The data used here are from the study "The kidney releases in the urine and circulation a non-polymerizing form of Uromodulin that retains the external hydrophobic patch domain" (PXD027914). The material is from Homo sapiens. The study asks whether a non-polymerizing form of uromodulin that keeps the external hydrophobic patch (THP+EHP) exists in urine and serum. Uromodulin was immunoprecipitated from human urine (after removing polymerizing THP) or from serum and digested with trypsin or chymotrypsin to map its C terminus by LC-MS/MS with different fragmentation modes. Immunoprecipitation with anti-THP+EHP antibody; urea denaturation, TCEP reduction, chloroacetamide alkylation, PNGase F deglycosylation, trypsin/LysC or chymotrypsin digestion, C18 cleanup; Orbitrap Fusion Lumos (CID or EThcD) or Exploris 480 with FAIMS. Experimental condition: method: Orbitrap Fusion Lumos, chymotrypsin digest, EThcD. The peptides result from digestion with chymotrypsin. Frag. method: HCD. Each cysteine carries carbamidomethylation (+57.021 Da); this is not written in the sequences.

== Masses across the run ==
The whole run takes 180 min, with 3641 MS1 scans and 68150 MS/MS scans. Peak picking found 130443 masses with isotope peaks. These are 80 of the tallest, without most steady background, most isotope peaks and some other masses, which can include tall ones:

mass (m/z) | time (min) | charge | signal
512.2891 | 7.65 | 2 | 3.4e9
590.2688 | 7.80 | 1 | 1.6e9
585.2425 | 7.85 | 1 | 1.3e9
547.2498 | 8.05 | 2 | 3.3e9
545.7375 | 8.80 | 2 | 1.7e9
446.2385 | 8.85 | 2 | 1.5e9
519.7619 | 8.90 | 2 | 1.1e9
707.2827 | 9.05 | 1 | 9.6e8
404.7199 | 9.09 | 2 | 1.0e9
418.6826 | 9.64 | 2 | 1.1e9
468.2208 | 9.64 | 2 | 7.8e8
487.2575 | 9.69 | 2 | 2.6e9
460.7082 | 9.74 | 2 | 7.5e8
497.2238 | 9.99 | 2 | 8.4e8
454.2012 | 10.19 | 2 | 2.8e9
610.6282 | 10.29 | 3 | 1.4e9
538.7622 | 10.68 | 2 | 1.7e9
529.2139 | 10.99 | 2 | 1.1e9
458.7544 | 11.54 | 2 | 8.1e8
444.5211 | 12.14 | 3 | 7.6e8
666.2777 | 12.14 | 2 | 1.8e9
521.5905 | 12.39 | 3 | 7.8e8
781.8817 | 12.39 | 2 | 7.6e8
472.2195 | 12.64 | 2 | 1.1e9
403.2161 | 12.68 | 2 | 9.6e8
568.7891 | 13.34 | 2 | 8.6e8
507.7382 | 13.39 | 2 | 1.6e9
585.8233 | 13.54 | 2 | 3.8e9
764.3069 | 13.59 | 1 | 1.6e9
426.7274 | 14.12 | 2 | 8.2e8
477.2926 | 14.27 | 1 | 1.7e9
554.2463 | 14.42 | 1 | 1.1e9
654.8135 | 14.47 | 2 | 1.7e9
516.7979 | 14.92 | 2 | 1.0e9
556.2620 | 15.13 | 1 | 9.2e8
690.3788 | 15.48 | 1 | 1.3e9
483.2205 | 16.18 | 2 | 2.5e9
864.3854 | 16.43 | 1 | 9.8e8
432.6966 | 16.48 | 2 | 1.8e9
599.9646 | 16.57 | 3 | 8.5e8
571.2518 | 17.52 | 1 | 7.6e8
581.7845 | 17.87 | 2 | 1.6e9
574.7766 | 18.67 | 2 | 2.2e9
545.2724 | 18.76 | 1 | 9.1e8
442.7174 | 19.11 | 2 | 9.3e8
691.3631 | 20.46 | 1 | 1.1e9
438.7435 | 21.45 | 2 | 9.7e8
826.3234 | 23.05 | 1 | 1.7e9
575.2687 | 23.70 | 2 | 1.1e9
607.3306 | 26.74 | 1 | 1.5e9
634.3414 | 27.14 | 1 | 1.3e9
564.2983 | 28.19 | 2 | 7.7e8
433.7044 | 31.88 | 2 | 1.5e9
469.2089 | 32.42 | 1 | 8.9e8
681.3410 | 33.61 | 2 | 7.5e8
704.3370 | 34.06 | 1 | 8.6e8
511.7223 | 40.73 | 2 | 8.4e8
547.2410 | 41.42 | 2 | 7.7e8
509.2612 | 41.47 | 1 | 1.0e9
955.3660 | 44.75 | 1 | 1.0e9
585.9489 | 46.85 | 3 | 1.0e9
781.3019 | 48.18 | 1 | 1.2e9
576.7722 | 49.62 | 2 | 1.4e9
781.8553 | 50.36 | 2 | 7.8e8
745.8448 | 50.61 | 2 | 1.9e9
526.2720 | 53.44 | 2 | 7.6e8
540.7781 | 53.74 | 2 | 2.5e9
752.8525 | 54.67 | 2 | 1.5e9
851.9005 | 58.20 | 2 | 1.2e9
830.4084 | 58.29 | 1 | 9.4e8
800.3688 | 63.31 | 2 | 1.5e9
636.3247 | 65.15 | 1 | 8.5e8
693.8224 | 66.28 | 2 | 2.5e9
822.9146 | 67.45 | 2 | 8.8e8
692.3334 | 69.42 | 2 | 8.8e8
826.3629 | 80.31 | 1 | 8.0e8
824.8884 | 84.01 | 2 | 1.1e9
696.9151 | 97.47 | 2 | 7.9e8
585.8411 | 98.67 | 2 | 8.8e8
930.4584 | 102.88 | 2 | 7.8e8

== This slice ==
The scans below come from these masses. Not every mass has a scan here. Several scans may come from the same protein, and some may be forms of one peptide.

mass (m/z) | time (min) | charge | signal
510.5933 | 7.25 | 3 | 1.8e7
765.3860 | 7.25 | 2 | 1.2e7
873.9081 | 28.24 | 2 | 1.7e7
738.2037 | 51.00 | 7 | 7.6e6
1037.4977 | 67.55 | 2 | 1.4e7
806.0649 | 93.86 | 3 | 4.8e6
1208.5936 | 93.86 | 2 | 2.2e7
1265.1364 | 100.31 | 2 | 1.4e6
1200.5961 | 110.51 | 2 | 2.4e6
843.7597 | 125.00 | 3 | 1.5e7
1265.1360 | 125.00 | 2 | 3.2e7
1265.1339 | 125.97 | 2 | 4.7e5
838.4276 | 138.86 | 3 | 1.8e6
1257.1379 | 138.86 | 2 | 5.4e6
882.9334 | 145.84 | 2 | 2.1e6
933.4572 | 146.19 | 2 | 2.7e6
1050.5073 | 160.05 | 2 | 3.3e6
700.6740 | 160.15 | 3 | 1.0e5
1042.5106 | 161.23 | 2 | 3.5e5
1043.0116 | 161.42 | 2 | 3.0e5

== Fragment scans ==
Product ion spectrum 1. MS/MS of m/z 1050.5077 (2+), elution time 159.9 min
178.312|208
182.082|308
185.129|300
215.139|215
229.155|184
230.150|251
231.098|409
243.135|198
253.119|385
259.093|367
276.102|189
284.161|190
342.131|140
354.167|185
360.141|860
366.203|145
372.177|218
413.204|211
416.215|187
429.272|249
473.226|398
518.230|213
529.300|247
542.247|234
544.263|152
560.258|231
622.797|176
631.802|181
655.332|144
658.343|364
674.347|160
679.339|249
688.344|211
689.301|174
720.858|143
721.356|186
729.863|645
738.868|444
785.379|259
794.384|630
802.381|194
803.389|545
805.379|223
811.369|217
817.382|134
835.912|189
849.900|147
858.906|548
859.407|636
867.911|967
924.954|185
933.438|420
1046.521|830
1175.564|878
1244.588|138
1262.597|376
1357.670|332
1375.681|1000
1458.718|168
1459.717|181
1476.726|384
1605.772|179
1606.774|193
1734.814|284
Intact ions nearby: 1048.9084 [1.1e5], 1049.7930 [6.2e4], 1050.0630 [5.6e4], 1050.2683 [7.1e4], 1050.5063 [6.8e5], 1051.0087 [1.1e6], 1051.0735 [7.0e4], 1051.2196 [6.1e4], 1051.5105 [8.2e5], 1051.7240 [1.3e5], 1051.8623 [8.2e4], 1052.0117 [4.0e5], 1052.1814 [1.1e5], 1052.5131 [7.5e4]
Peptide call: TKADLEM[Oxidation]QIESLTEELAY (confidence 99%)
Protein: Keratin, type I cytoskeletal 10 (KRT10, P13645) (or a close relative), a common contaminant
Peak annotations: {"182.082": "y1", "185.129": "internal-LA", "215.139": "internal-LT", "230.150": "b2", "231.098": "internal-TE", "243.135": "internal-LE", "253.119": "y2", "259.093": "internal-EE", "276.102": "internal-M[Oxidation]Q", "284.161": "b3-17", "342.131": "internal-TEE-18", "354.167": "internal-EEL-18", "360.141": "internal-TEE", "366.203": "y3", "372.177": "internal-EEL", "416.215": "b4", "473.226": "internal-LTEE", "518.230": "internal-LEM[Oxidation]Q", "529.300": "b5", "622.797": "b11-18(2+)", "631.802": "b11(2+)", "658.343": "b6", "679.339": "b12-18(2+)", "688.344": "b12(2+)", "729.863": "b13-18(2+)", "738.868": "b13(2+)", "794.384": "b14-18(2+)", "803.389": "b14(2+)", "805.379": "b7", "858.906": "b15-18(2+)", "859.407": "b15-18(2+) 13C", "867.911": "b15(2+)", "933.438": "b8", "1046.521": "b9", "1175.564": "b10", "1244.588": "b11-18", "1262.597": "b11", "1357.670": "b12-18", "1375.681": "b12", "1458.718": "b13-18", "1459.717": "b13-18 13C", "1476.726": "b13", "1605.772": "b14", "1606.774": "b14 13C", "1734.814": "b15"}

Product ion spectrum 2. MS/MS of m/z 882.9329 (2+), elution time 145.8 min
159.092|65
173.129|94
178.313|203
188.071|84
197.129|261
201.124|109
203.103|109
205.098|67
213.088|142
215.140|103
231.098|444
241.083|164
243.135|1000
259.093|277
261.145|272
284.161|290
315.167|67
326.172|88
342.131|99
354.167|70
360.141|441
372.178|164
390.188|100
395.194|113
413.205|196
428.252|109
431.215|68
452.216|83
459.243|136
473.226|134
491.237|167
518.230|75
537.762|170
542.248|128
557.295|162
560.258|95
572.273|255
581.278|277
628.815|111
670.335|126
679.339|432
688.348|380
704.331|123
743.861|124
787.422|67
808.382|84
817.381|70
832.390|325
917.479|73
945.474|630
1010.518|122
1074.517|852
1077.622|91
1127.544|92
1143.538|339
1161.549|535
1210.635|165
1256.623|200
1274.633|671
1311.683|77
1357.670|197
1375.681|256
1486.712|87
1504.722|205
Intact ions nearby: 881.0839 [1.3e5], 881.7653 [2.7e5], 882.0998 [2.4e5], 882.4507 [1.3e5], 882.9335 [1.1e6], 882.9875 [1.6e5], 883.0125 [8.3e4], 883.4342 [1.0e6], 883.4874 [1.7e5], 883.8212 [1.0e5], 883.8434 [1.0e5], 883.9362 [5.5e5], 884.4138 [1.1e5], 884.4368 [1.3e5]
Peptide call: KADLEM[Oxidation]QIESLTEEL (confidence 99%)
Protein: Keratin, type I cytoskeletal 10 (KRT10, P13645) (or a close relative), a common contaminant
Peak annotations: {"173.129": "internal-SL-28", "197.129": "internal-LT-18", "201.124": "internal-SL", "203.103": "internal-TE-28", "213.088": "internal-TE-18", "215.140": "internal-LT", "231.098": "internal-TE", "241.083": "internal-EE-18", "243.135": "y2-18", "259.093": "internal-EE", "261.145": "y2", "315.167": "b3", "342.131": "internal-TEE-18", "360.141": "internal-TEE", "372.178": "y3-18", "390.188": "y3", "428.252": "b4", "431.215": "internal-ESLT", "473.226": "y4-18", "491.237": "y4", "518.230": "internal-LEM[Oxidation]Q", "537.762": "b9(2+)", "557.295": "b5", "572.273": "b10-18(2+)", "581.278": "b10(2+)", "628.815": "b11-18(2+)", "679.339": "b12-18(2+)", "688.348": "b12(2+)", "704.331": "b6", "743.861": "b13-18(2+)", "808.382": "b14-18(2+)", "817.381": "b14(2+)", "832.390": "b7", "917.479": "a8", "945.474": "b8", "1010.518": "b9-64", "1074.517": "b9", "1143.538": "b10-18", "1161.549": "b10", "1210.635": "b11-64", "1256.623": "b11-18", "1274.633": "b11", "1311.683": "b12-64", "1357.670": "b12-18", "1375.681": "b12", "1486.712": "b13-18", "1504.722": "b13"}

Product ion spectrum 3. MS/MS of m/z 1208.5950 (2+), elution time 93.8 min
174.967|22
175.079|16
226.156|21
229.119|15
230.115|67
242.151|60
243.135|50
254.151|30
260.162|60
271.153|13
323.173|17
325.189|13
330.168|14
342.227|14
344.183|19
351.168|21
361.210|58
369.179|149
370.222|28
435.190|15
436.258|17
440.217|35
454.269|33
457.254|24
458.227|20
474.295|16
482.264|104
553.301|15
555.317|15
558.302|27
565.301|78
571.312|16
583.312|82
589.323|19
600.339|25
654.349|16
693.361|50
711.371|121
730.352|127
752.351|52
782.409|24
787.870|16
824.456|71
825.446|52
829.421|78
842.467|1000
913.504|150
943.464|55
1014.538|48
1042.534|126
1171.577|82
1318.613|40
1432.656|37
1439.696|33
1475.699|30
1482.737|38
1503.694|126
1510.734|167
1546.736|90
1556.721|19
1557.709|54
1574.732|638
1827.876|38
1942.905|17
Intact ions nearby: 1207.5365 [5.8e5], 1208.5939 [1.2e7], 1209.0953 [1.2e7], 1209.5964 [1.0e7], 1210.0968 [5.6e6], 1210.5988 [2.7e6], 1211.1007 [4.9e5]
Peptide call: RNVSTGDVNVEM[Oxidation]NAAPGVDLTQL (confidence 99%)
Protein: Keratin, type I cytoskeletal 10 (KRT10, P13645) (or a close relative), a common contaminant
Peak annotations: {"229.119": "internal-VE", "230.115": "internal-TQ", "242.151": "y2-18", "243.135": "y2-17", "254.151": "internal-PGV", "260.162": "y2", "271.153": "b2", "325.189": "internal-APGV", "330.168": "internal-DLT", "342.227": "a3", "344.183": "y3-17", "361.210": "y3", "369.179": "internal-PGVD", "370.222": "b3", "457.254": "b4", "458.227": "internal-DLTQ", "474.295": "y4", "482.264": "internal-PGVDL", "558.302": "b5", "571.312": "y5-18", "583.312": "internal-PGVDLT", "589.323": "y5", "730.352": "b7", "752.351": "b14(2+)", "787.870": "b15(2+)", "824.456": "y8-18", "825.446": "y8-17", "829.421": "b8", "842.467": "y8", "913.504": "y9", "943.464": "b9", "1014.538": "a10", "1042.534": "b10", "1171.577": "b11", "1318.613": "b12", "1432.656": "b13", "1439.696": "b14-64", "1475.699": "a14", "1503.694": "b14", "1510.734": "b15-64", "1546.736": "a15", "1556.721": "b15-18", "1557.709": "b15-17", "1574.732": "b15", "1827.876": "b18", "1942.905": "b19"}

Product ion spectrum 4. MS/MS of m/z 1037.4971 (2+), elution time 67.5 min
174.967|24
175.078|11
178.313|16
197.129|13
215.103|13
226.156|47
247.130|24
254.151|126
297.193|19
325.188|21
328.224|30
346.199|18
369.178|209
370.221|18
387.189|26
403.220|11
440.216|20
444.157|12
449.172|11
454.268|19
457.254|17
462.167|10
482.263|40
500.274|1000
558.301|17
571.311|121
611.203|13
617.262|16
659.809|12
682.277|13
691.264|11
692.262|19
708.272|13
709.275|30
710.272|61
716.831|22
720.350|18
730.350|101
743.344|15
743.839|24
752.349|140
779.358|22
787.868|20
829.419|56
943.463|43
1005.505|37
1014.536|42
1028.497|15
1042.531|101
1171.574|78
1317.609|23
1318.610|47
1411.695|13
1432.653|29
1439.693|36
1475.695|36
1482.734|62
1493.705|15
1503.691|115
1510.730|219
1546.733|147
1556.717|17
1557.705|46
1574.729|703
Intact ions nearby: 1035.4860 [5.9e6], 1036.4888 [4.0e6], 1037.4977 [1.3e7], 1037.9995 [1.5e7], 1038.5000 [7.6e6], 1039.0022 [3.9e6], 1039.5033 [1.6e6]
Compared with scan 3, this peptide measures about 342.20 Da lighter. Recurring here: that scan's b10, b11, b12, b13, b14, b14(2+), b15 and b15(2+). Shifted by that mass: that scan's y5 to 247.130 (y2 here), y8 to 500.274 (y5 here), y9 to 571.311 (y6 here).
Peptide call: RNVSTGDVNVEM[Oxidation]NAAPGVDL (confidence 99%)
Protein: Keratin, type I cytoskeletal 10 (KRT10, P13645) (or a close relative), a common contaminant
Peak annotations: {"215.103": "internal-DV", "247.130": "y2", "254.151": "internal-PGV", "325.188": "internal-APGV", "346.199": "y3", "369.178": "internal-PGVD", "370.221": "b3", "403.220": "y4", "457.254": "b4", "462.167": "internal-EM[Oxidation]NA", "482.263": "y5-18", "500.274": "y5", "558.301": "b5", "571.311": "y6", "659.809": "b12(2+)", "716.831": "b13(2+)", "730.350": "b7", "743.344": "b14-18(2+)", "743.839": "b14-17(2+)", "752.349": "b14(2+)", "779.358": "b15-17(2+)", "787.868": "b15(2+)", "829.419": "b8", "943.463": "b9", "1005.505": "p-64(2+)", "1014.536": "a10", "1028.497": "p-18(2+)", "1042.531": "b10", "1171.574": "b11", "1318.610": "b12", "1432.653": "b13", "1439.693": "b14-64", "1475.695": "a14", "1503.691": "b14", "1510.730": "b15-64", "1546.733": "a15", "1556.717": "b15-18", "1557.705": "b15-17", "1574.729": "b15"}

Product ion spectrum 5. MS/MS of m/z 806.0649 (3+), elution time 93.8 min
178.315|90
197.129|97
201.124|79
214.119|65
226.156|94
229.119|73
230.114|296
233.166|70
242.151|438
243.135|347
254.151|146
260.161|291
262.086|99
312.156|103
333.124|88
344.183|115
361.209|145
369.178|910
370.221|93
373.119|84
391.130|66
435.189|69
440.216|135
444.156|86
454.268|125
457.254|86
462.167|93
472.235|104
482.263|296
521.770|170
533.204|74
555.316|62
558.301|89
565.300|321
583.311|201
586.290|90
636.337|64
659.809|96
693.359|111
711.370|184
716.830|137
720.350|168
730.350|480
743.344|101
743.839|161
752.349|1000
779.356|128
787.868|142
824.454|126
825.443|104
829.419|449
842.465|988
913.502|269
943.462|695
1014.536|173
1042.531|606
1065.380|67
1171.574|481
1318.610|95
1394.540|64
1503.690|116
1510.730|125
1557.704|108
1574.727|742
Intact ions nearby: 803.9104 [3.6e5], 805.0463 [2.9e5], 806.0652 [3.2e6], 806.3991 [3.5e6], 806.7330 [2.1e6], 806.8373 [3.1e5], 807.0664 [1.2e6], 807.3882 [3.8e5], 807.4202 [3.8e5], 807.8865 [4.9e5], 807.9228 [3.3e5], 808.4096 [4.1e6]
Same neutral mass as scan 3, in a different charge state and at about the same time. The peaks in common include that scan's b14, b14(2+), b15, b15(2+), y2, y3, y8 and y9.
Peptide call: RNVSTGDVNVEM[Oxidation]NAAPGVDLTQL (confidence 99%)
Protein: Keratin, type I cytoskeletal 10 (KRT10, P13645) (or a close relative), a common contaminant
Peak annotations: {"201.124": "internal-VE-28", "214.119": "internal-NV", "229.119": "internal-VE", "230.114": "internal-TQ", "242.151": "y2-18", "243.135": "y2-17", "254.151": "internal-PGV", "260.161": "y2", "262.086": "internal-M[Oxidation]N", "333.124": "internal-M[Oxidation]NA", "344.183": "y3-17", "361.209": "y3", "369.178": "internal-PGVD", "370.221": "b3", "373.119": "internal-EM[Oxidation]N-18", "391.130": "internal-EM[Oxidation]N", "457.254": "b4", "462.167": "internal-EM[Oxidation]NA", "472.235": "b9(2+)", "482.263": "internal-PGVDL", "521.770": "b10(2+)", "558.301": "b5", "583.311": "internal-PGVDLT", "586.290": "b11(2+)", "659.809": "b12(2+)", "716.830": "b13(2+)", "730.350": "b7", "743.344": "b14-18(2+)", "743.839": "b14-17(2+)", "752.349": "b14(2+)", "779.356": "b15-17(2+)", "787.868": "b15(2+)", "824.454": "y8-18", "825.443": "y8-17", "829.419": "b8", "842.465": "y8", "913.502": "y9", "943.462": "b9", "1014.536": "a10", "1042.531": "b10", "1171.574": "b11", "1318.610": "b12", "1503.690": "b14", "1510.730": "b15-64", "1557.704": "b15-17", "1574.727": "b15"}

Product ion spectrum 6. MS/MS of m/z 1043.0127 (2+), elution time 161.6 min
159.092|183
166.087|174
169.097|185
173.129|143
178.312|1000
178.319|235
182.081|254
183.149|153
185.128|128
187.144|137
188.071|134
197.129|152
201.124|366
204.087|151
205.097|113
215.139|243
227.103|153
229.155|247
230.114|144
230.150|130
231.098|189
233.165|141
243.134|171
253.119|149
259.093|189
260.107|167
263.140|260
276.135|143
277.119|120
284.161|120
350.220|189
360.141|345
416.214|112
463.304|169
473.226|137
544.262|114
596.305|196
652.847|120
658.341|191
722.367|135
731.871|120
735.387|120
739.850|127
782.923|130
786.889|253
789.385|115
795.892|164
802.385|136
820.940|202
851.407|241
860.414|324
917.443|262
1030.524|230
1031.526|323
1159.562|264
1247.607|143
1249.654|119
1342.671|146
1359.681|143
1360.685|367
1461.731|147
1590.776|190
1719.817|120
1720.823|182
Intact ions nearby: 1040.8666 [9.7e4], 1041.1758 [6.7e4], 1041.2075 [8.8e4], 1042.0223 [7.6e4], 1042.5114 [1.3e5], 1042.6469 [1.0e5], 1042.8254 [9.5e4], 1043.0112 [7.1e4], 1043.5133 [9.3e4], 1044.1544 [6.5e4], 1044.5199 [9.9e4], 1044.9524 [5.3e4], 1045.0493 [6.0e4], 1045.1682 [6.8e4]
Peptide call: TKADLEMQIESLTEELAY with an M+1 precursor (confidence 99%)
Protein: Keratin, type I cytoskeletal 10 (KRT10, P13645) (or a close relative), a common contaminant
Peak annotations: {"182.081": "y1", "230.150": "b2", "253.119": "y2", "284.161": "b3-17", "360.141": "internal-TEE", "416.214": "b4", "473.226": "internal-LTEE", "658.341": "b6", "789.385": "b7", "917.443": "b8", "1030.524": "b9", "1031.526": "b9 13C", "1159.562": "b10", "1359.681": "b12", "1360.685": "b12 13C"}

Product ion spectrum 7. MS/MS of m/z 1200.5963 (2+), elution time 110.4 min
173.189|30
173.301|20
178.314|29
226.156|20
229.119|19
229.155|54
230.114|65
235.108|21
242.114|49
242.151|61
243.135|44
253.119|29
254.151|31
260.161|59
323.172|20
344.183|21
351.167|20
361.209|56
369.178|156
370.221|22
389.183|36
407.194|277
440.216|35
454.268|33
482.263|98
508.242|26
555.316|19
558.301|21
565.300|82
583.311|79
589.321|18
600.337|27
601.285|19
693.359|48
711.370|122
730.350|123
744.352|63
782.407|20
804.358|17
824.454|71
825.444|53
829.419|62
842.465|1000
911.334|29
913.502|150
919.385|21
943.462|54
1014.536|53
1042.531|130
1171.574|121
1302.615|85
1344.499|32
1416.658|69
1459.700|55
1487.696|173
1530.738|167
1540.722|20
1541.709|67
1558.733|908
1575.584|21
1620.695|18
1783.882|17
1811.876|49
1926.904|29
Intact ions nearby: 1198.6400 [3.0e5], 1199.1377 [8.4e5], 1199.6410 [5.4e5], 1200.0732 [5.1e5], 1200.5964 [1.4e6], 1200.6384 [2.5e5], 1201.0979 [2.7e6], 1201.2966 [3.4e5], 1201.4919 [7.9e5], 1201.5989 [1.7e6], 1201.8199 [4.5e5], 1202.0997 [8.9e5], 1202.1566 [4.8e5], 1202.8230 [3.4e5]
Against scan 5, the neutral mass is about 15.99 Da lighter. Recurring here: that scan's b8, b9, b10, b11, y2, y3, y8 and y9. Moved by the same mass, divided by the ion's charge: scan 5's b12 to 1302.615, b14 to 1487.696, b14(2+) to 744.352, b15 to 1558.733.
Peptide call: RNVSTGDVNVEMNAAPGVDLTQL (confidence 99%)
Protein: Keratin, type I cytoskeletal 10 (KRT10, P13645) (or a close relative), a common contaminant
Peak annotations: {"229.119": "internal-VE", "230.114": "internal-TQ", "242.151": "y2-18", "243.135": "y2-17", "254.151": "internal-PGV", "260.161": "y2", "344.183": "y3-17", "361.209": "y3", "369.178": "internal-PGVD", "370.221": "b3", "482.263": "internal-PGVDL", "558.301": "b5", "583.311": "internal-PGVDLT", "589.321": "y5", "730.350": "b7", "744.352": "b14(2+)", "824.454": "y8-18", "825.444": "y8-17", "829.419": "b8", "842.465": "y8", "913.502": "y9", "943.462": "b9", "1014.536": "a10", "1042.531": "b10", "1171.574": "b11", "1302.615": "b12", "1416.658": "b13", "1459.700": "a14", "1487.696": "b14", "1530.738": "a15", "1540.722": "b15-18", "1541.709": "b15-17", "1558.733": "b15", "1783.882": "a18", "1811.876": "b18", "1926.904": "b19"}

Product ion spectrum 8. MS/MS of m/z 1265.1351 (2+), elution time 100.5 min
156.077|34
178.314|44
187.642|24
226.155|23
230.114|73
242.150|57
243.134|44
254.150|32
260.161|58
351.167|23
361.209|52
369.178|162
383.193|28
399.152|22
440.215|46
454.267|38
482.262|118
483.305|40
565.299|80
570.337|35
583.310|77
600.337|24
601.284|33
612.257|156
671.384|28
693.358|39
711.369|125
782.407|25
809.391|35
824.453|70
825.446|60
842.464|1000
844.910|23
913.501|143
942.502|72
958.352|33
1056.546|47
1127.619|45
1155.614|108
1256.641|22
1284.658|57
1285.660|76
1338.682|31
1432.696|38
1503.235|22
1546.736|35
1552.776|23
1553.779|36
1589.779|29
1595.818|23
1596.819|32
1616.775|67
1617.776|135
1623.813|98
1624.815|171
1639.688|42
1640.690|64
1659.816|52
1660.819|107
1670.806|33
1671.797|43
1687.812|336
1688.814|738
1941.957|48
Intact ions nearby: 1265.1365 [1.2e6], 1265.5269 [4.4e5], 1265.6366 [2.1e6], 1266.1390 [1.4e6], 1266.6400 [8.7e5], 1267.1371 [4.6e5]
Compared with scan 3, this peptide measures about 113.08 Da heavier. Recurring here: that scan's y2, y3, y8 and y9. Shifted by that mass: scan 3's b3 to 483.305 (b4 here), b4 to 570.337 (b5 here), b5 to 671.384 (b6 here), b8 to 942.502 (b9 here), b9 to 1056.546 (b10 here).
Peptide call: LRNVSTGDVNVEM[Oxidation]NAAPGVDLTQL (confidence 90%)
Protein: Keratin, type I cytoskeletal 10 (KRT10, P13645) (or a close relative), a common contaminant
Peak annotations: {"230.114": "internal-TQ", "242.150": "y2-18", "243.134": "y2-17", "254.150": "internal-PGV", "260.161": "y2", "361.209": "y3", "369.178": "internal-PGVD", "482.262": "internal-PGVDL", "483.305": "b4", "570.337": "b5", "583.310": "internal-PGVDLT", "671.384": "b6", "824.453": "y8-18", "842.464": "y8", "913.501": "y9", "942.502": "b9", "1056.546": "b10", "1127.619": "a11", "1155.614": "b11", "1284.658": "b12", "1285.660": "b12 13C", "1552.776": "b15-64", "1553.779": "b15-64 13C", "1616.775": "b15", "1623.813": "b16-64", "1624.815": "b16-64 13C", "1659.816": "a16", "1687.812": "b16"}

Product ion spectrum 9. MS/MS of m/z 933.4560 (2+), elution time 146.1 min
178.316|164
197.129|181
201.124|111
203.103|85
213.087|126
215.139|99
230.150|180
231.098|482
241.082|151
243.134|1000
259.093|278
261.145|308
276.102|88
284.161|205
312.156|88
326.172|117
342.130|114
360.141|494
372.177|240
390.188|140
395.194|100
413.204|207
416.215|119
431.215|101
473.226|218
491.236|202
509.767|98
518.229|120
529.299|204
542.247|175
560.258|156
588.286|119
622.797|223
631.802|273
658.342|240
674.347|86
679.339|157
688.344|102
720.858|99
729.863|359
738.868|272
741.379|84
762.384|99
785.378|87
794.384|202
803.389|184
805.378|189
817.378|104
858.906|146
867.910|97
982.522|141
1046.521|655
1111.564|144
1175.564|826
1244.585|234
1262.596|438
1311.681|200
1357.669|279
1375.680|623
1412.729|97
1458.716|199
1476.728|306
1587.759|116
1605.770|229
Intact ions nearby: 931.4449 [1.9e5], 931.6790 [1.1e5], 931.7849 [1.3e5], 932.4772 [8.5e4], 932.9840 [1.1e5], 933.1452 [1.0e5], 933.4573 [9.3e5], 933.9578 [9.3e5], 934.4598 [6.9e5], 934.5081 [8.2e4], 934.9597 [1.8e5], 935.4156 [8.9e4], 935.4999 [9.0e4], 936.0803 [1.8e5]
Compared with scan 2, this peptide measures about 101.05 Da heavier. Shared peaks include scan 2's y2, y3 and y4. Shifted by that mass: scan 2's b3 to 416.215 (b4 here), b4 to 529.299 (b5 here), b5 to 658.342 (b6 here), b6 to 805.378 (b7 here), b8 to 1046.521 (b9 here).
Peptide call: TKADLEM[Oxidation]QIESLTEEL (confidence 99%)
Protein: Keratin, type I cytoskeletal 10 (KRT10, P13645) (or a close relative), a common contaminant
Peak annotations: {"197.129": "internal-LT-18", "201.124": "internal-SL", "203.103": "internal-TE-28", "213.087": "internal-TE-18", "215.139": "internal-LT", "230.150": "b2", "231.098": "internal-TE", "241.082": "internal-EE-18", "243.134": "y2-18", "259.093": "internal-EE", "261.145": "y2", "276.102": "internal-M[Oxidation]Q", "284.161": "b3-17", "342.130": "internal-TEE-18", "360.141": "internal-TEE", "372.177": "y3-18", "390.188": "y3", "416.215": "b4", "431.215": "internal-ESLT", "473.226": "y4-18", "491.236": "y4", "518.229": "internal-LEM[Oxidation]Q", "529.299": "b5", "588.286": "b10(2+)", "622.797": "b11-18(2+)", "631.802": "b11(2+)", "658.342": "b6", "679.339": "b12-18(2+)", "688.344": "b12(2+)", "729.863": "b13-18(2+)", "738.868": "b13(2+)", "741.379": "b7-64", "794.384": "b14-18(2+)", "803.389": "b14(2+)", "805.378": "b7", "858.906": "b15-18(2+)", "867.910": "b15(2+)", "982.522": "b9-64", "1046.521": "b9", "1111.564": "b10-64", "1175.564": "b10", "1244.585": "b11-18", "1262.596": "b11", "1311.681": "b12-64", "1357.669": "b12-18", "1375.680": "b12", "1412.729": "b13-64", "1458.716": "b13-18", "1476.728": "b13", "1587.759": "b14-18", "1605.770": "b14"}

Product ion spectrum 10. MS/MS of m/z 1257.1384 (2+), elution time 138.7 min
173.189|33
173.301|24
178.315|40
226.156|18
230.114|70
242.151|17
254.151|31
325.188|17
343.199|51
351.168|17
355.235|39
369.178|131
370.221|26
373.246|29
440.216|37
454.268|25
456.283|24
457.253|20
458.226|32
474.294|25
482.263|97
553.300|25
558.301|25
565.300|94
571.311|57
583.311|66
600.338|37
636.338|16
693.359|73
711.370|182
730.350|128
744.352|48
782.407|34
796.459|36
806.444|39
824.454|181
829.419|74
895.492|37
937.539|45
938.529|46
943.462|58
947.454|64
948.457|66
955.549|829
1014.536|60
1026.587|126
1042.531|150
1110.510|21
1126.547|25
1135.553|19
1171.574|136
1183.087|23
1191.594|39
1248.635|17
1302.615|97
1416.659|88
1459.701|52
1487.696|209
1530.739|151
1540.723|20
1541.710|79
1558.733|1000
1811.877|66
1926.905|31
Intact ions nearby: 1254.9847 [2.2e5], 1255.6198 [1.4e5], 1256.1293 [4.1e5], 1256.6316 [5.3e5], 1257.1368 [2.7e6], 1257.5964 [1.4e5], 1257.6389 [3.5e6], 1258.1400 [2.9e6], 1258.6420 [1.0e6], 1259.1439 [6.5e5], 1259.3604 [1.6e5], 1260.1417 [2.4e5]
Relative to scan 7, this peptide measures about 113.08 Da heavier. Recurring here: that scan's b11, b12, b13, b14, b14(2+), b15, b18 and b19. Shifted by that mass: that scan's y2 to 373.246 (y3 here), y3 to 474.294 (y4 here), y8 to 955.549 (y9 here), y9 to 1026.587 (y10 here).
Peptide call: RNVSTGDVNVEMNAAPGVDLTQLL (confidence 99%)
Protein: Keratin, type I cytoskeletal 10 (KRT10, P13645) (or a close relative), a common contaminant
Peak annotations: {"230.114": "internal-TQ", "242.151": "internal-QL", "254.151": "internal-PGV", "325.188": "internal-APGV", "343.199": "internal-LTQ", "355.235": "y3-18", "369.178": "internal-PGVD", "370.221": "b3", "373.246": "y3", "456.283": "y4-18", "457.253": "b4", "458.226": "internal-DLTQ", "474.294": "y4", "482.263": "internal-PGVDL", "558.301": "b5", "583.311": "internal-PGVDLT", "730.350": "b7", "744.352": "b14(2+)", "829.419": "b8", "937.539": "y9-18", "938.529": "y9-17", "943.462": "b9", "955.549": "y9", "1014.536": "a10", "1026.587": "y10", "1042.531": "b10", "1126.547": "b22-17(2+)", "1171.574": "b11", "1183.087": "b23-17(2+)", "1191.594": "b23(2+)", "1248.635": "p-17(2+)", "1302.615": "b12", "1416.659": "b13", "1459.701": "a14", "1487.696": "b14", "1530.739": "a15", "1540.723": "b15-18", "1541.710": "b15-17", "1558.733": "b15", "1811.877": "b18", "1926.905": "b19"}

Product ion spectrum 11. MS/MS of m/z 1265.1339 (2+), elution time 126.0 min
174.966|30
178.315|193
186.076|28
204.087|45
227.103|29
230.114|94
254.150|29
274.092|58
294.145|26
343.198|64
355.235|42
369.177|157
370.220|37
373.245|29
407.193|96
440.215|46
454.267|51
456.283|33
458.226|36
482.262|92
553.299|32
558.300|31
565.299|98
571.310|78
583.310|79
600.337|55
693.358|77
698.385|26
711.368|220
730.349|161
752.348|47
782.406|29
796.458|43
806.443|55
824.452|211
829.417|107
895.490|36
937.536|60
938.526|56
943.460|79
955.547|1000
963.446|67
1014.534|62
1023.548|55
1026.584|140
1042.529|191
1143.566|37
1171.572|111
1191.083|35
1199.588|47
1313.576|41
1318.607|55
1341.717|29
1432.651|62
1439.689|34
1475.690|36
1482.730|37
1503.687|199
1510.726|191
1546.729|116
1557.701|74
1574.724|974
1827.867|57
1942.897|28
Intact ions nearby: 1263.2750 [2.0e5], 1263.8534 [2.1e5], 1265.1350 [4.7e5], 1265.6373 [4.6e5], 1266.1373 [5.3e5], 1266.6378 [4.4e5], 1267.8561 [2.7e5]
Relative to scan 10, the neutral mass is about 15.99 Da heavier. The peaks in common include that scan's b7, b8, b9, b10, b11, y3, y9 and y10. Shifted by that mass, divided by the ion's charge: that scan's b12 to 1318.607, b13 to 1432.651, b14 to 1503.687, b14(2+) to 752.348, b15 to 1574.724.
Peptide call: RNVSTGDVNVEM[Oxidation]NAAPGVDLTQLL (confidence 99%)
Protein: Keratin, type I cytoskeletal 10 (KRT10, P13645) (or a close relative), a common contaminant
Peak annotations: {"230.114": "internal-TQ", "254.150": "internal-PGV", "343.198": "internal-LTQ", "355.235": "y3-18", "369.177": "internal-PGVD", "370.220": "b3", "373.245": "y3", "456.283": "y4-18", "458.226": "internal-DLTQ", "482.262": "internal-PGVDL", "558.300": "b5", "583.310": "internal-PGVDLT", "730.349": "b7", "752.348": "b14(2+)", "829.417": "b8", "937.536": "y9-18", "938.526": "y9-17", "943.460": "b9", "955.547": "y9", "963.446": "b19-17(2+)", "1014.534": "a10", "1026.584": "y10", "1042.529": "b10", "1171.572": "b11", "1191.083": "b23-17(2+)", "1199.588": "b23(2+)", "1318.607": "b12", "1432.651": "b13", "1439.689": "b14-64", "1475.690": "a14", "1503.687": "b14", "1510.726": "b15-64", "1546.729": "a15", "1557.701": "b15-17", "1574.724": "b15", "1827.867": "b18", "1942.897": "b19"}

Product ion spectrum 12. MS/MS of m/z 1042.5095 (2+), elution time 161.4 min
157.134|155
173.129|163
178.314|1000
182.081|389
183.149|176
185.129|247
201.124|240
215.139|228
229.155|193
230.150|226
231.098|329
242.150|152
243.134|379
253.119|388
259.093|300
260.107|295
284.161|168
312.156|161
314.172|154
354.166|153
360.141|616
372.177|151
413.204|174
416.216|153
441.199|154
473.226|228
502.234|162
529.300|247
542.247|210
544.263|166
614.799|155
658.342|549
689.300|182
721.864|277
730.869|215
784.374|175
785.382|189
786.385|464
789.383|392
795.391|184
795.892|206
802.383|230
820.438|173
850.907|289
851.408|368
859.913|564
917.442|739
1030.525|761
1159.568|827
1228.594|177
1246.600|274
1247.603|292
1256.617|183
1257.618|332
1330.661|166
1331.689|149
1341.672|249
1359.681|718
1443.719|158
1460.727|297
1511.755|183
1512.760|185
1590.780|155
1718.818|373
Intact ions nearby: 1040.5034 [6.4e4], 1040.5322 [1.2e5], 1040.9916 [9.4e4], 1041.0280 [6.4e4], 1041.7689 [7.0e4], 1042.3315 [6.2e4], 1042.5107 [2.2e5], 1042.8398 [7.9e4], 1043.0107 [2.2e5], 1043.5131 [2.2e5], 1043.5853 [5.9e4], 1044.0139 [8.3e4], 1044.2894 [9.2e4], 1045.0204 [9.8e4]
Compared with scan 1, the neutral mass is about 16.00 Da lighter. Recurring here: that scan's b2, b4, b5, b6, y1 and y2. Shifted by that mass: scan 1's b7 to 789.383, b8 to 917.442, b9 to 1030.525, b10 to 1159.568, b11 to 1246.600.
Peptide call: TKADLEMQIESLTEELAY (confidence 99%)
Protein: Keratin, type I cytoskeletal 10 (KRT10, P13645) (or a close relative), a common contaminant
Peak annotations: {"157.134": "internal-LA-28", "173.129": "internal-SL-28", "182.081": "y1", "185.129": "internal-LA", "201.124": "internal-SL", "215.139": "internal-LT", "230.150": "b2", "231.098": "internal-TE", "242.150": "internal-QI", "243.134": "internal-LE", "253.119": "y2", "259.093": "internal-EE", "260.107": "internal-MQ", "284.161": "b3-17", "314.172": "internal-ELA", "354.166": "internal-EEL-18", "360.141": "internal-TEE", "372.177": "internal-EEL", "416.216": "b4", "473.226": "internal-LTEE", "502.234": "internal-LEMQ", "529.300": "b5", "614.799": "b11-18(2+)", "658.342": "b6", "721.864": "b13-18(2+)", "730.869": "b13(2+)", "786.385": "b14-18(2+)", "789.383": "b7", "795.391": "b14(2+)", "795.892": "b14(2+) 13C", "850.907": "b15-18(2+)", "851.408": "b15-18(2+) 13C", "859.913": "b15(2+)", "917.442": "b8", "1030.525": "b9", "1159.568": "b10", "1228.594": "b11-18", "1246.600": "b11", "1247.603": "b11 13C", "1331.689": "a12", "1341.672": "b12-18", "1359.681": "b12", "1443.719": "b13-17", "1460.727": "b13", "1718.818": "b15"}

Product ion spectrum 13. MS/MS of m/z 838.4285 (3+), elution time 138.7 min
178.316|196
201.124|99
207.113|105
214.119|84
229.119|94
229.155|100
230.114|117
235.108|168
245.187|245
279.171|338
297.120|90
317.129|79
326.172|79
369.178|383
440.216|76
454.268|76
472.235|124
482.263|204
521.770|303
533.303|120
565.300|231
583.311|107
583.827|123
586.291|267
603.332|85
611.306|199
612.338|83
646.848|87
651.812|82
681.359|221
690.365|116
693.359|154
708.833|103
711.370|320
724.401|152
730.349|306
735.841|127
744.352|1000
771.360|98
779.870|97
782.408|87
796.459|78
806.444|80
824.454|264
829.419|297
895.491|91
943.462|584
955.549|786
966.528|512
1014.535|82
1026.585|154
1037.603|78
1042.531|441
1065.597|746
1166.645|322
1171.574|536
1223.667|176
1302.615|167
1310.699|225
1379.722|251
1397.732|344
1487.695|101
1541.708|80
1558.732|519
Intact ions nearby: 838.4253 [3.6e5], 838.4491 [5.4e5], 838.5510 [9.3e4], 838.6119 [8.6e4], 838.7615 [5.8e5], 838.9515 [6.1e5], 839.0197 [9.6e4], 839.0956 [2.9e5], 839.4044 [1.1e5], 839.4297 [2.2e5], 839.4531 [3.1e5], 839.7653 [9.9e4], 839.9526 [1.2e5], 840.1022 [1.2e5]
The same neutral mass as scan 10, at another charge and at about the same time. Recurring here: scan 10's b10, b11, b12, b14, b14(2+), b15, y9 and y10.
Peptide call: RNVSTGDVNVEMNAAPGVDLTQLL (confidence 90%)
Protein: Keratin, type I cytoskeletal 10 (KRT10, P13645) (or a close relative), a common contaminant
Peak annotations: {"201.124": "internal-VE-28", "214.119": "internal-NV", "229.119": "internal-VE", "230.114": "internal-TQ", "245.187": "y2", "317.129": "internal-MNA", "369.178": "internal-PGVD", "472.235": "b9(2+)", "482.263": "internal-PGVDL", "521.770": "b10(2+)", "583.311": "internal-PGVDLT", "586.291": "b11(2+)", "651.812": "b12(2+)", "708.833": "b13(2+)", "730.349": "b7", "735.841": "b14-17(2+)", "744.352": "b14(2+)", "771.360": "b15-17(2+)", "779.870": "b15(2+)", "829.419": "b8", "943.462": "b9", "955.549": "y9", "1014.535": "a10", "1026.585": "y10", "1042.531": "b10", "1171.574": "b11", "1302.615": "b12", "1487.695": "b14", "1541.708": "b15-17", "1558.732": "b15"}

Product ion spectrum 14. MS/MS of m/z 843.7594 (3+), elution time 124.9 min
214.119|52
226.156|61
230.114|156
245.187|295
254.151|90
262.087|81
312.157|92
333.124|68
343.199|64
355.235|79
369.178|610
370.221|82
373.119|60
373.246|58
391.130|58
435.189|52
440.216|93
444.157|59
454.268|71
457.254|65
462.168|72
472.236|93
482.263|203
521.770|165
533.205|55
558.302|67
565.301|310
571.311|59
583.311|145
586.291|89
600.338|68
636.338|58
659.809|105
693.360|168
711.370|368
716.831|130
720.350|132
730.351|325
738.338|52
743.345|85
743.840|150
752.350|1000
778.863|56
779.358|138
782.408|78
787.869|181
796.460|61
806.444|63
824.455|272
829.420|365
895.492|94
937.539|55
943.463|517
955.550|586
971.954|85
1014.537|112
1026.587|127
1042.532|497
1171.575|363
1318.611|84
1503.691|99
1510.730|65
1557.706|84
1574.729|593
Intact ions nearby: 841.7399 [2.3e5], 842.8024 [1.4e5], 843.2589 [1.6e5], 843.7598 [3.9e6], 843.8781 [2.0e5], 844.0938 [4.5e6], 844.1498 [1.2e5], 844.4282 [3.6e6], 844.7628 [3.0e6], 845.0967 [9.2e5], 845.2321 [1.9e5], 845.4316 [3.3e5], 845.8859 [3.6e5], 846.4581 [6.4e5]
The same neutral mass as scan 11, in a different charge state. The peaks in common include that scan's b11, b12, b14, b14(2+), b15, y3, y9 and y10.
Peptide call: RNVSTGDVNVEM[Oxidation]NAAPGVDLTQLL (confidence 99%)
Protein: Keratin, type I cytoskeletal 10 (KRT10, P13645) (or a close relative), a common contaminant
Peak annotations: {"214.119": "internal-NV", "230.114": "internal-TQ", "245.187": "y2", "254.151": "internal-PGV", "262.087": "internal-M[Oxidation]N", "333.124": "internal-M[Oxidation]NA", "343.199": "internal-LTQ", "355.235": "y3-18", "369.178": "internal-PGVD", "370.221": "b3", "373.119": "internal-EM[Oxidation]N-18", "373.246": "y3", "391.130": "internal-EM[Oxidation]N", "457.254": "b4", "462.168": "internal-EM[Oxidation]NA", "472.236": "b9(2+)", "482.263": "internal-PGVDL", "521.770": "b10(2+)", "558.302": "b5", "583.311": "internal-PGVDLT", "586.291": "b11(2+)", "659.809": "b12(2+)", "716.831": "b13(2+)", "730.351": "b7", "743.345": "b14-18(2+)", "743.840": "b14-17(2+)", "752.350": "b14(2+)", "778.863": "b15-18(2+)", "779.358": "b15-17(2+)", "787.869": "b15(2+)", "829.420": "b8", "937.539": "y9-18", "943.463": "b9", "955.550": "y9", "971.954": "b19(2+)", "1014.537": "a10", "1026.587": "y10", "1042.532": "b10", "1171.575": "b11", "1318.611": "b12", "1503.691": "b14", "1510.730": "b15-64", "1557.706": "b15-17", "1574.729": "b15"}

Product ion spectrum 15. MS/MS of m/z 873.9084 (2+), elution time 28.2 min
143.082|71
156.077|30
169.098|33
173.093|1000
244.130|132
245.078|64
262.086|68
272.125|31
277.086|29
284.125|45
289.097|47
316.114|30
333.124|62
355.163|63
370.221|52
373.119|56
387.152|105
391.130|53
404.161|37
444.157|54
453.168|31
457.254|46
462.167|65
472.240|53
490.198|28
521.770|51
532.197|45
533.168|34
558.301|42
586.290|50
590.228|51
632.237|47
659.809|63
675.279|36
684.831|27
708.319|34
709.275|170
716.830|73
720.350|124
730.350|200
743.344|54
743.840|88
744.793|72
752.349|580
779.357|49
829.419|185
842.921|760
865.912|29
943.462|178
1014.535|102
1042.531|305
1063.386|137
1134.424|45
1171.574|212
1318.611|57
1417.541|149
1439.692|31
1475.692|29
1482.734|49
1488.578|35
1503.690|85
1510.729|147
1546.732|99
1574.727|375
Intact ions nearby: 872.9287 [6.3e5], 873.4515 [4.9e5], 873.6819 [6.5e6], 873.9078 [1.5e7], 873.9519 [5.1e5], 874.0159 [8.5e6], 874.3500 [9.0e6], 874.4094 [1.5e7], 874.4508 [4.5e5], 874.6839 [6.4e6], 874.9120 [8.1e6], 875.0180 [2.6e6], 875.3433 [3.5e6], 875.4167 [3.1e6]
Compared with scan 4, the neutral mass is about 327.18 Da lighter. Shared peaks include that scan's b10, b11, b12, b12(2+), b13(2+), b14, b14(2+) and b15. Shifted by that mass: that scan's y5 to 173.093 (y2 here), y6 to 244.130 (y3 here).
Peptide call: RNVSTGDVNVEM[Oxidation]NAAPG (confidence 99%)
Protein: Keratin, type I cytoskeletal 10 (KRT10, P13645) (or a close relative), a common contaminant
Peak annotations: {"143.082": "internal-AA", "169.098": "internal-AP", "173.093": "y2", "244.130": "y3", "262.086": "internal-M[Oxidation]N", "272.125": "internal-GDV", "277.086": "internal-EM[Oxidation]", "333.124": "internal-M[Oxidation]NA", "370.221": "b3", "373.119": "internal-EM[Oxidation]N-18", "391.130": "internal-EM[Oxidation]N", "404.161": "internal-M[Oxidation]NAA", "457.254": "b4", "462.167": "internal-EM[Oxidation]NA", "472.240": "b9(2+)", "490.198": "internal-NVEM[Oxidation]", "521.770": "b10(2+)", "558.301": "b5", "586.290": "b11(2+)", "659.809": "b12(2+)", "708.319": "b13-17(2+)", "716.830": "b13(2+)", "730.350": "b7", "743.344": "b14-18(2+)", "743.840": "b14-17(2+)", "752.349": "b14(2+)", "779.357": "b15-17(2+)", "829.419": "b8", "943.462": "b9", "1014.535": "a10", "1042.531": "b10", "1171.574": "b11", "1318.611": "b12", "1439.692": "b14-64", "1475.692": "a14", "1503.690": "b14", "1510.729": "b15-64", "1546.732": "a15", "1574.727": "b15"}

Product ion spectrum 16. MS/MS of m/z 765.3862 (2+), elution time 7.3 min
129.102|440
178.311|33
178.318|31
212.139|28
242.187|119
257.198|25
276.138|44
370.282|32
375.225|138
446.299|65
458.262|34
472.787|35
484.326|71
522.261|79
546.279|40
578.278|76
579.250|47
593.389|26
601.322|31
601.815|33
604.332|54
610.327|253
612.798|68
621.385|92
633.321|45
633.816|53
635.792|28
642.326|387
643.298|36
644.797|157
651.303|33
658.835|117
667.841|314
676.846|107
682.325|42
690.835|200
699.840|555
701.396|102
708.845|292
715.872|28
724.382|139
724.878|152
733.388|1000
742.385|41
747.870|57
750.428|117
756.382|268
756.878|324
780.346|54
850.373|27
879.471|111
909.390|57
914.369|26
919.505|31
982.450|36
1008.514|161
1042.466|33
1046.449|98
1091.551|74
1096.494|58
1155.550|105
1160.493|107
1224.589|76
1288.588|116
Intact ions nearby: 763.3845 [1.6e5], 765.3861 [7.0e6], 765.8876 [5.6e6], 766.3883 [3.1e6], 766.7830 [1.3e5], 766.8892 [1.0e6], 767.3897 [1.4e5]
Peptide call: LKKNHEEEM[Oxidation]KDL (confidence 99%)
Protein: Keratin, type I cytoskeletal 10 (KRT10, P13645) (or a close relative), a common contaminant
Peak annotations: {"242.187": "b2", "257.198": "internal-KK", "276.138": "internal-M[Oxidation]K", "370.282": "b3", "375.225": "y3", "458.262": "y4-64", "484.326": "b4", "522.261": "y4", "578.278": "b9(2+)", "593.389": "a5", "612.798": "y10-64(2+)", "621.385": "b5", "633.321": "b10-18(2+)", "633.816": "b10-17(2+)", "635.792": "y10-18(2+)", "642.326": "b10(2+)", "644.797": "y10(2+)", "651.303": "y5", "676.846": "y11-64(2+)", "690.835": "b11-18(2+)", "699.840": "b11(2+)", "708.845": "y11(2+)", "733.388": "p-64(2+)", "750.428": "b6", "756.382": "p-18(2+)", "756.878": "p-17(2+)", "780.346": "y6", "879.471": "b7", "909.390": "y7", "982.450": "y8-64", "1008.514": "b8", "1046.449": "y8", "1091.551": "b9-64", "1096.494": "y9-64", "1155.550": "b9", "1160.493": "y9", "1224.589": "y10-64", "1288.588": "y10"}

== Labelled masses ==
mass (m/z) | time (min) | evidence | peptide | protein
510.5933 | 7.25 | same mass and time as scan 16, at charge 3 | LKKNHEEEM[Oxidation]KDL | KRT10 (or a close relative), a contaminant
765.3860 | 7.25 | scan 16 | LKKNHEEEM[Oxidation]KDL | KRT10 (or a close relative), a contaminant
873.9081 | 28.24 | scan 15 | RNVSTGDVNVEM[Oxidation]NAAPG | KRT10 (or a close relative), a contaminant
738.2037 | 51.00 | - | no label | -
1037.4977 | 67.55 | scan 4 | RNVSTGDVNVEM[Oxidation]NAAPGVDL | KRT10 (or a close relative), a contaminant
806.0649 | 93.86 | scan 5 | RNVSTGDVNVEM[Oxidation]NAAPGVDLTQL | KRT10 (or a close relative), a contaminant
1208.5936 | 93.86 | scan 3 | RNVSTGDVNVEM[Oxidation]NAAPGVDLTQL | KRT10 (or a close relative), a contaminant
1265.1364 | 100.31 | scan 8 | LRNVSTGDVNVEM[Oxidation]NAAPGVDLTQL | KRT10 (or a close relative), a contaminant
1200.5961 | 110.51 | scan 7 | RNVSTGDVNVEMNAAPGVDLTQL | KRT10 (or a close relative), a contaminant
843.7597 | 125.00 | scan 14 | RNVSTGDVNVEM[Oxidation]NAAPGVDLTQLL | KRT10 (or a close relative), a contaminant
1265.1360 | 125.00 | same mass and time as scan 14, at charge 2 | RNVSTGDVNVEM[Oxidation]NAAPGVDLTQLL | KRT10 (or a close relative), a contaminant
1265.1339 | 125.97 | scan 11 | RNVSTGDVNVEM[Oxidation]NAAPGVDLTQLL | KRT10 (or a close relative), a contaminant
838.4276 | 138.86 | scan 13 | RNVSTGDVNVEMNAAPGVDLTQLL | KRT10 (or a close relative), a contaminant
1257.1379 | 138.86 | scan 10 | RNVSTGDVNVEMNAAPGVDLTQLL | KRT10 (or a close relative), a contaminant
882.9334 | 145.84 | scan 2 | KADLEM[Oxidation]QIESLTEEL | KRT10 (or a close relative), a contaminant
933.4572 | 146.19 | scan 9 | TKADLEM[Oxidation]QIESLTEEL | KRT10 (or a close relative), a contaminant
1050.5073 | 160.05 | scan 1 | TKADLEM[Oxidation]QIESLTEELAY | KRT10 (or a close relative), a contaminant
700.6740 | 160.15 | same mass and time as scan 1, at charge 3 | TKADLEM[Oxidation]QIESLTEELAY | KRT10 (or a close relative), a contaminant
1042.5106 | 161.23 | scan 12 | TKADLEMQIESLTEELAY | KRT10 (or a close relative), a contaminant
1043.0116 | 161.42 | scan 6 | TKADLEMQIESLTEELAY with an M+1 precursor | KRT10 (or a close relative), a contaminant

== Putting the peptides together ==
- Scans 1, 2, 3, 4, 5, 6, 7, 8, 9, 10, 11, 12, 13, 14, 15 and 16: 9 peptides of Keratin, type I cytoskeletal 10 (KRT10, P13645), a common contaminant. These scans cover residues 265-318 of its 584 residues.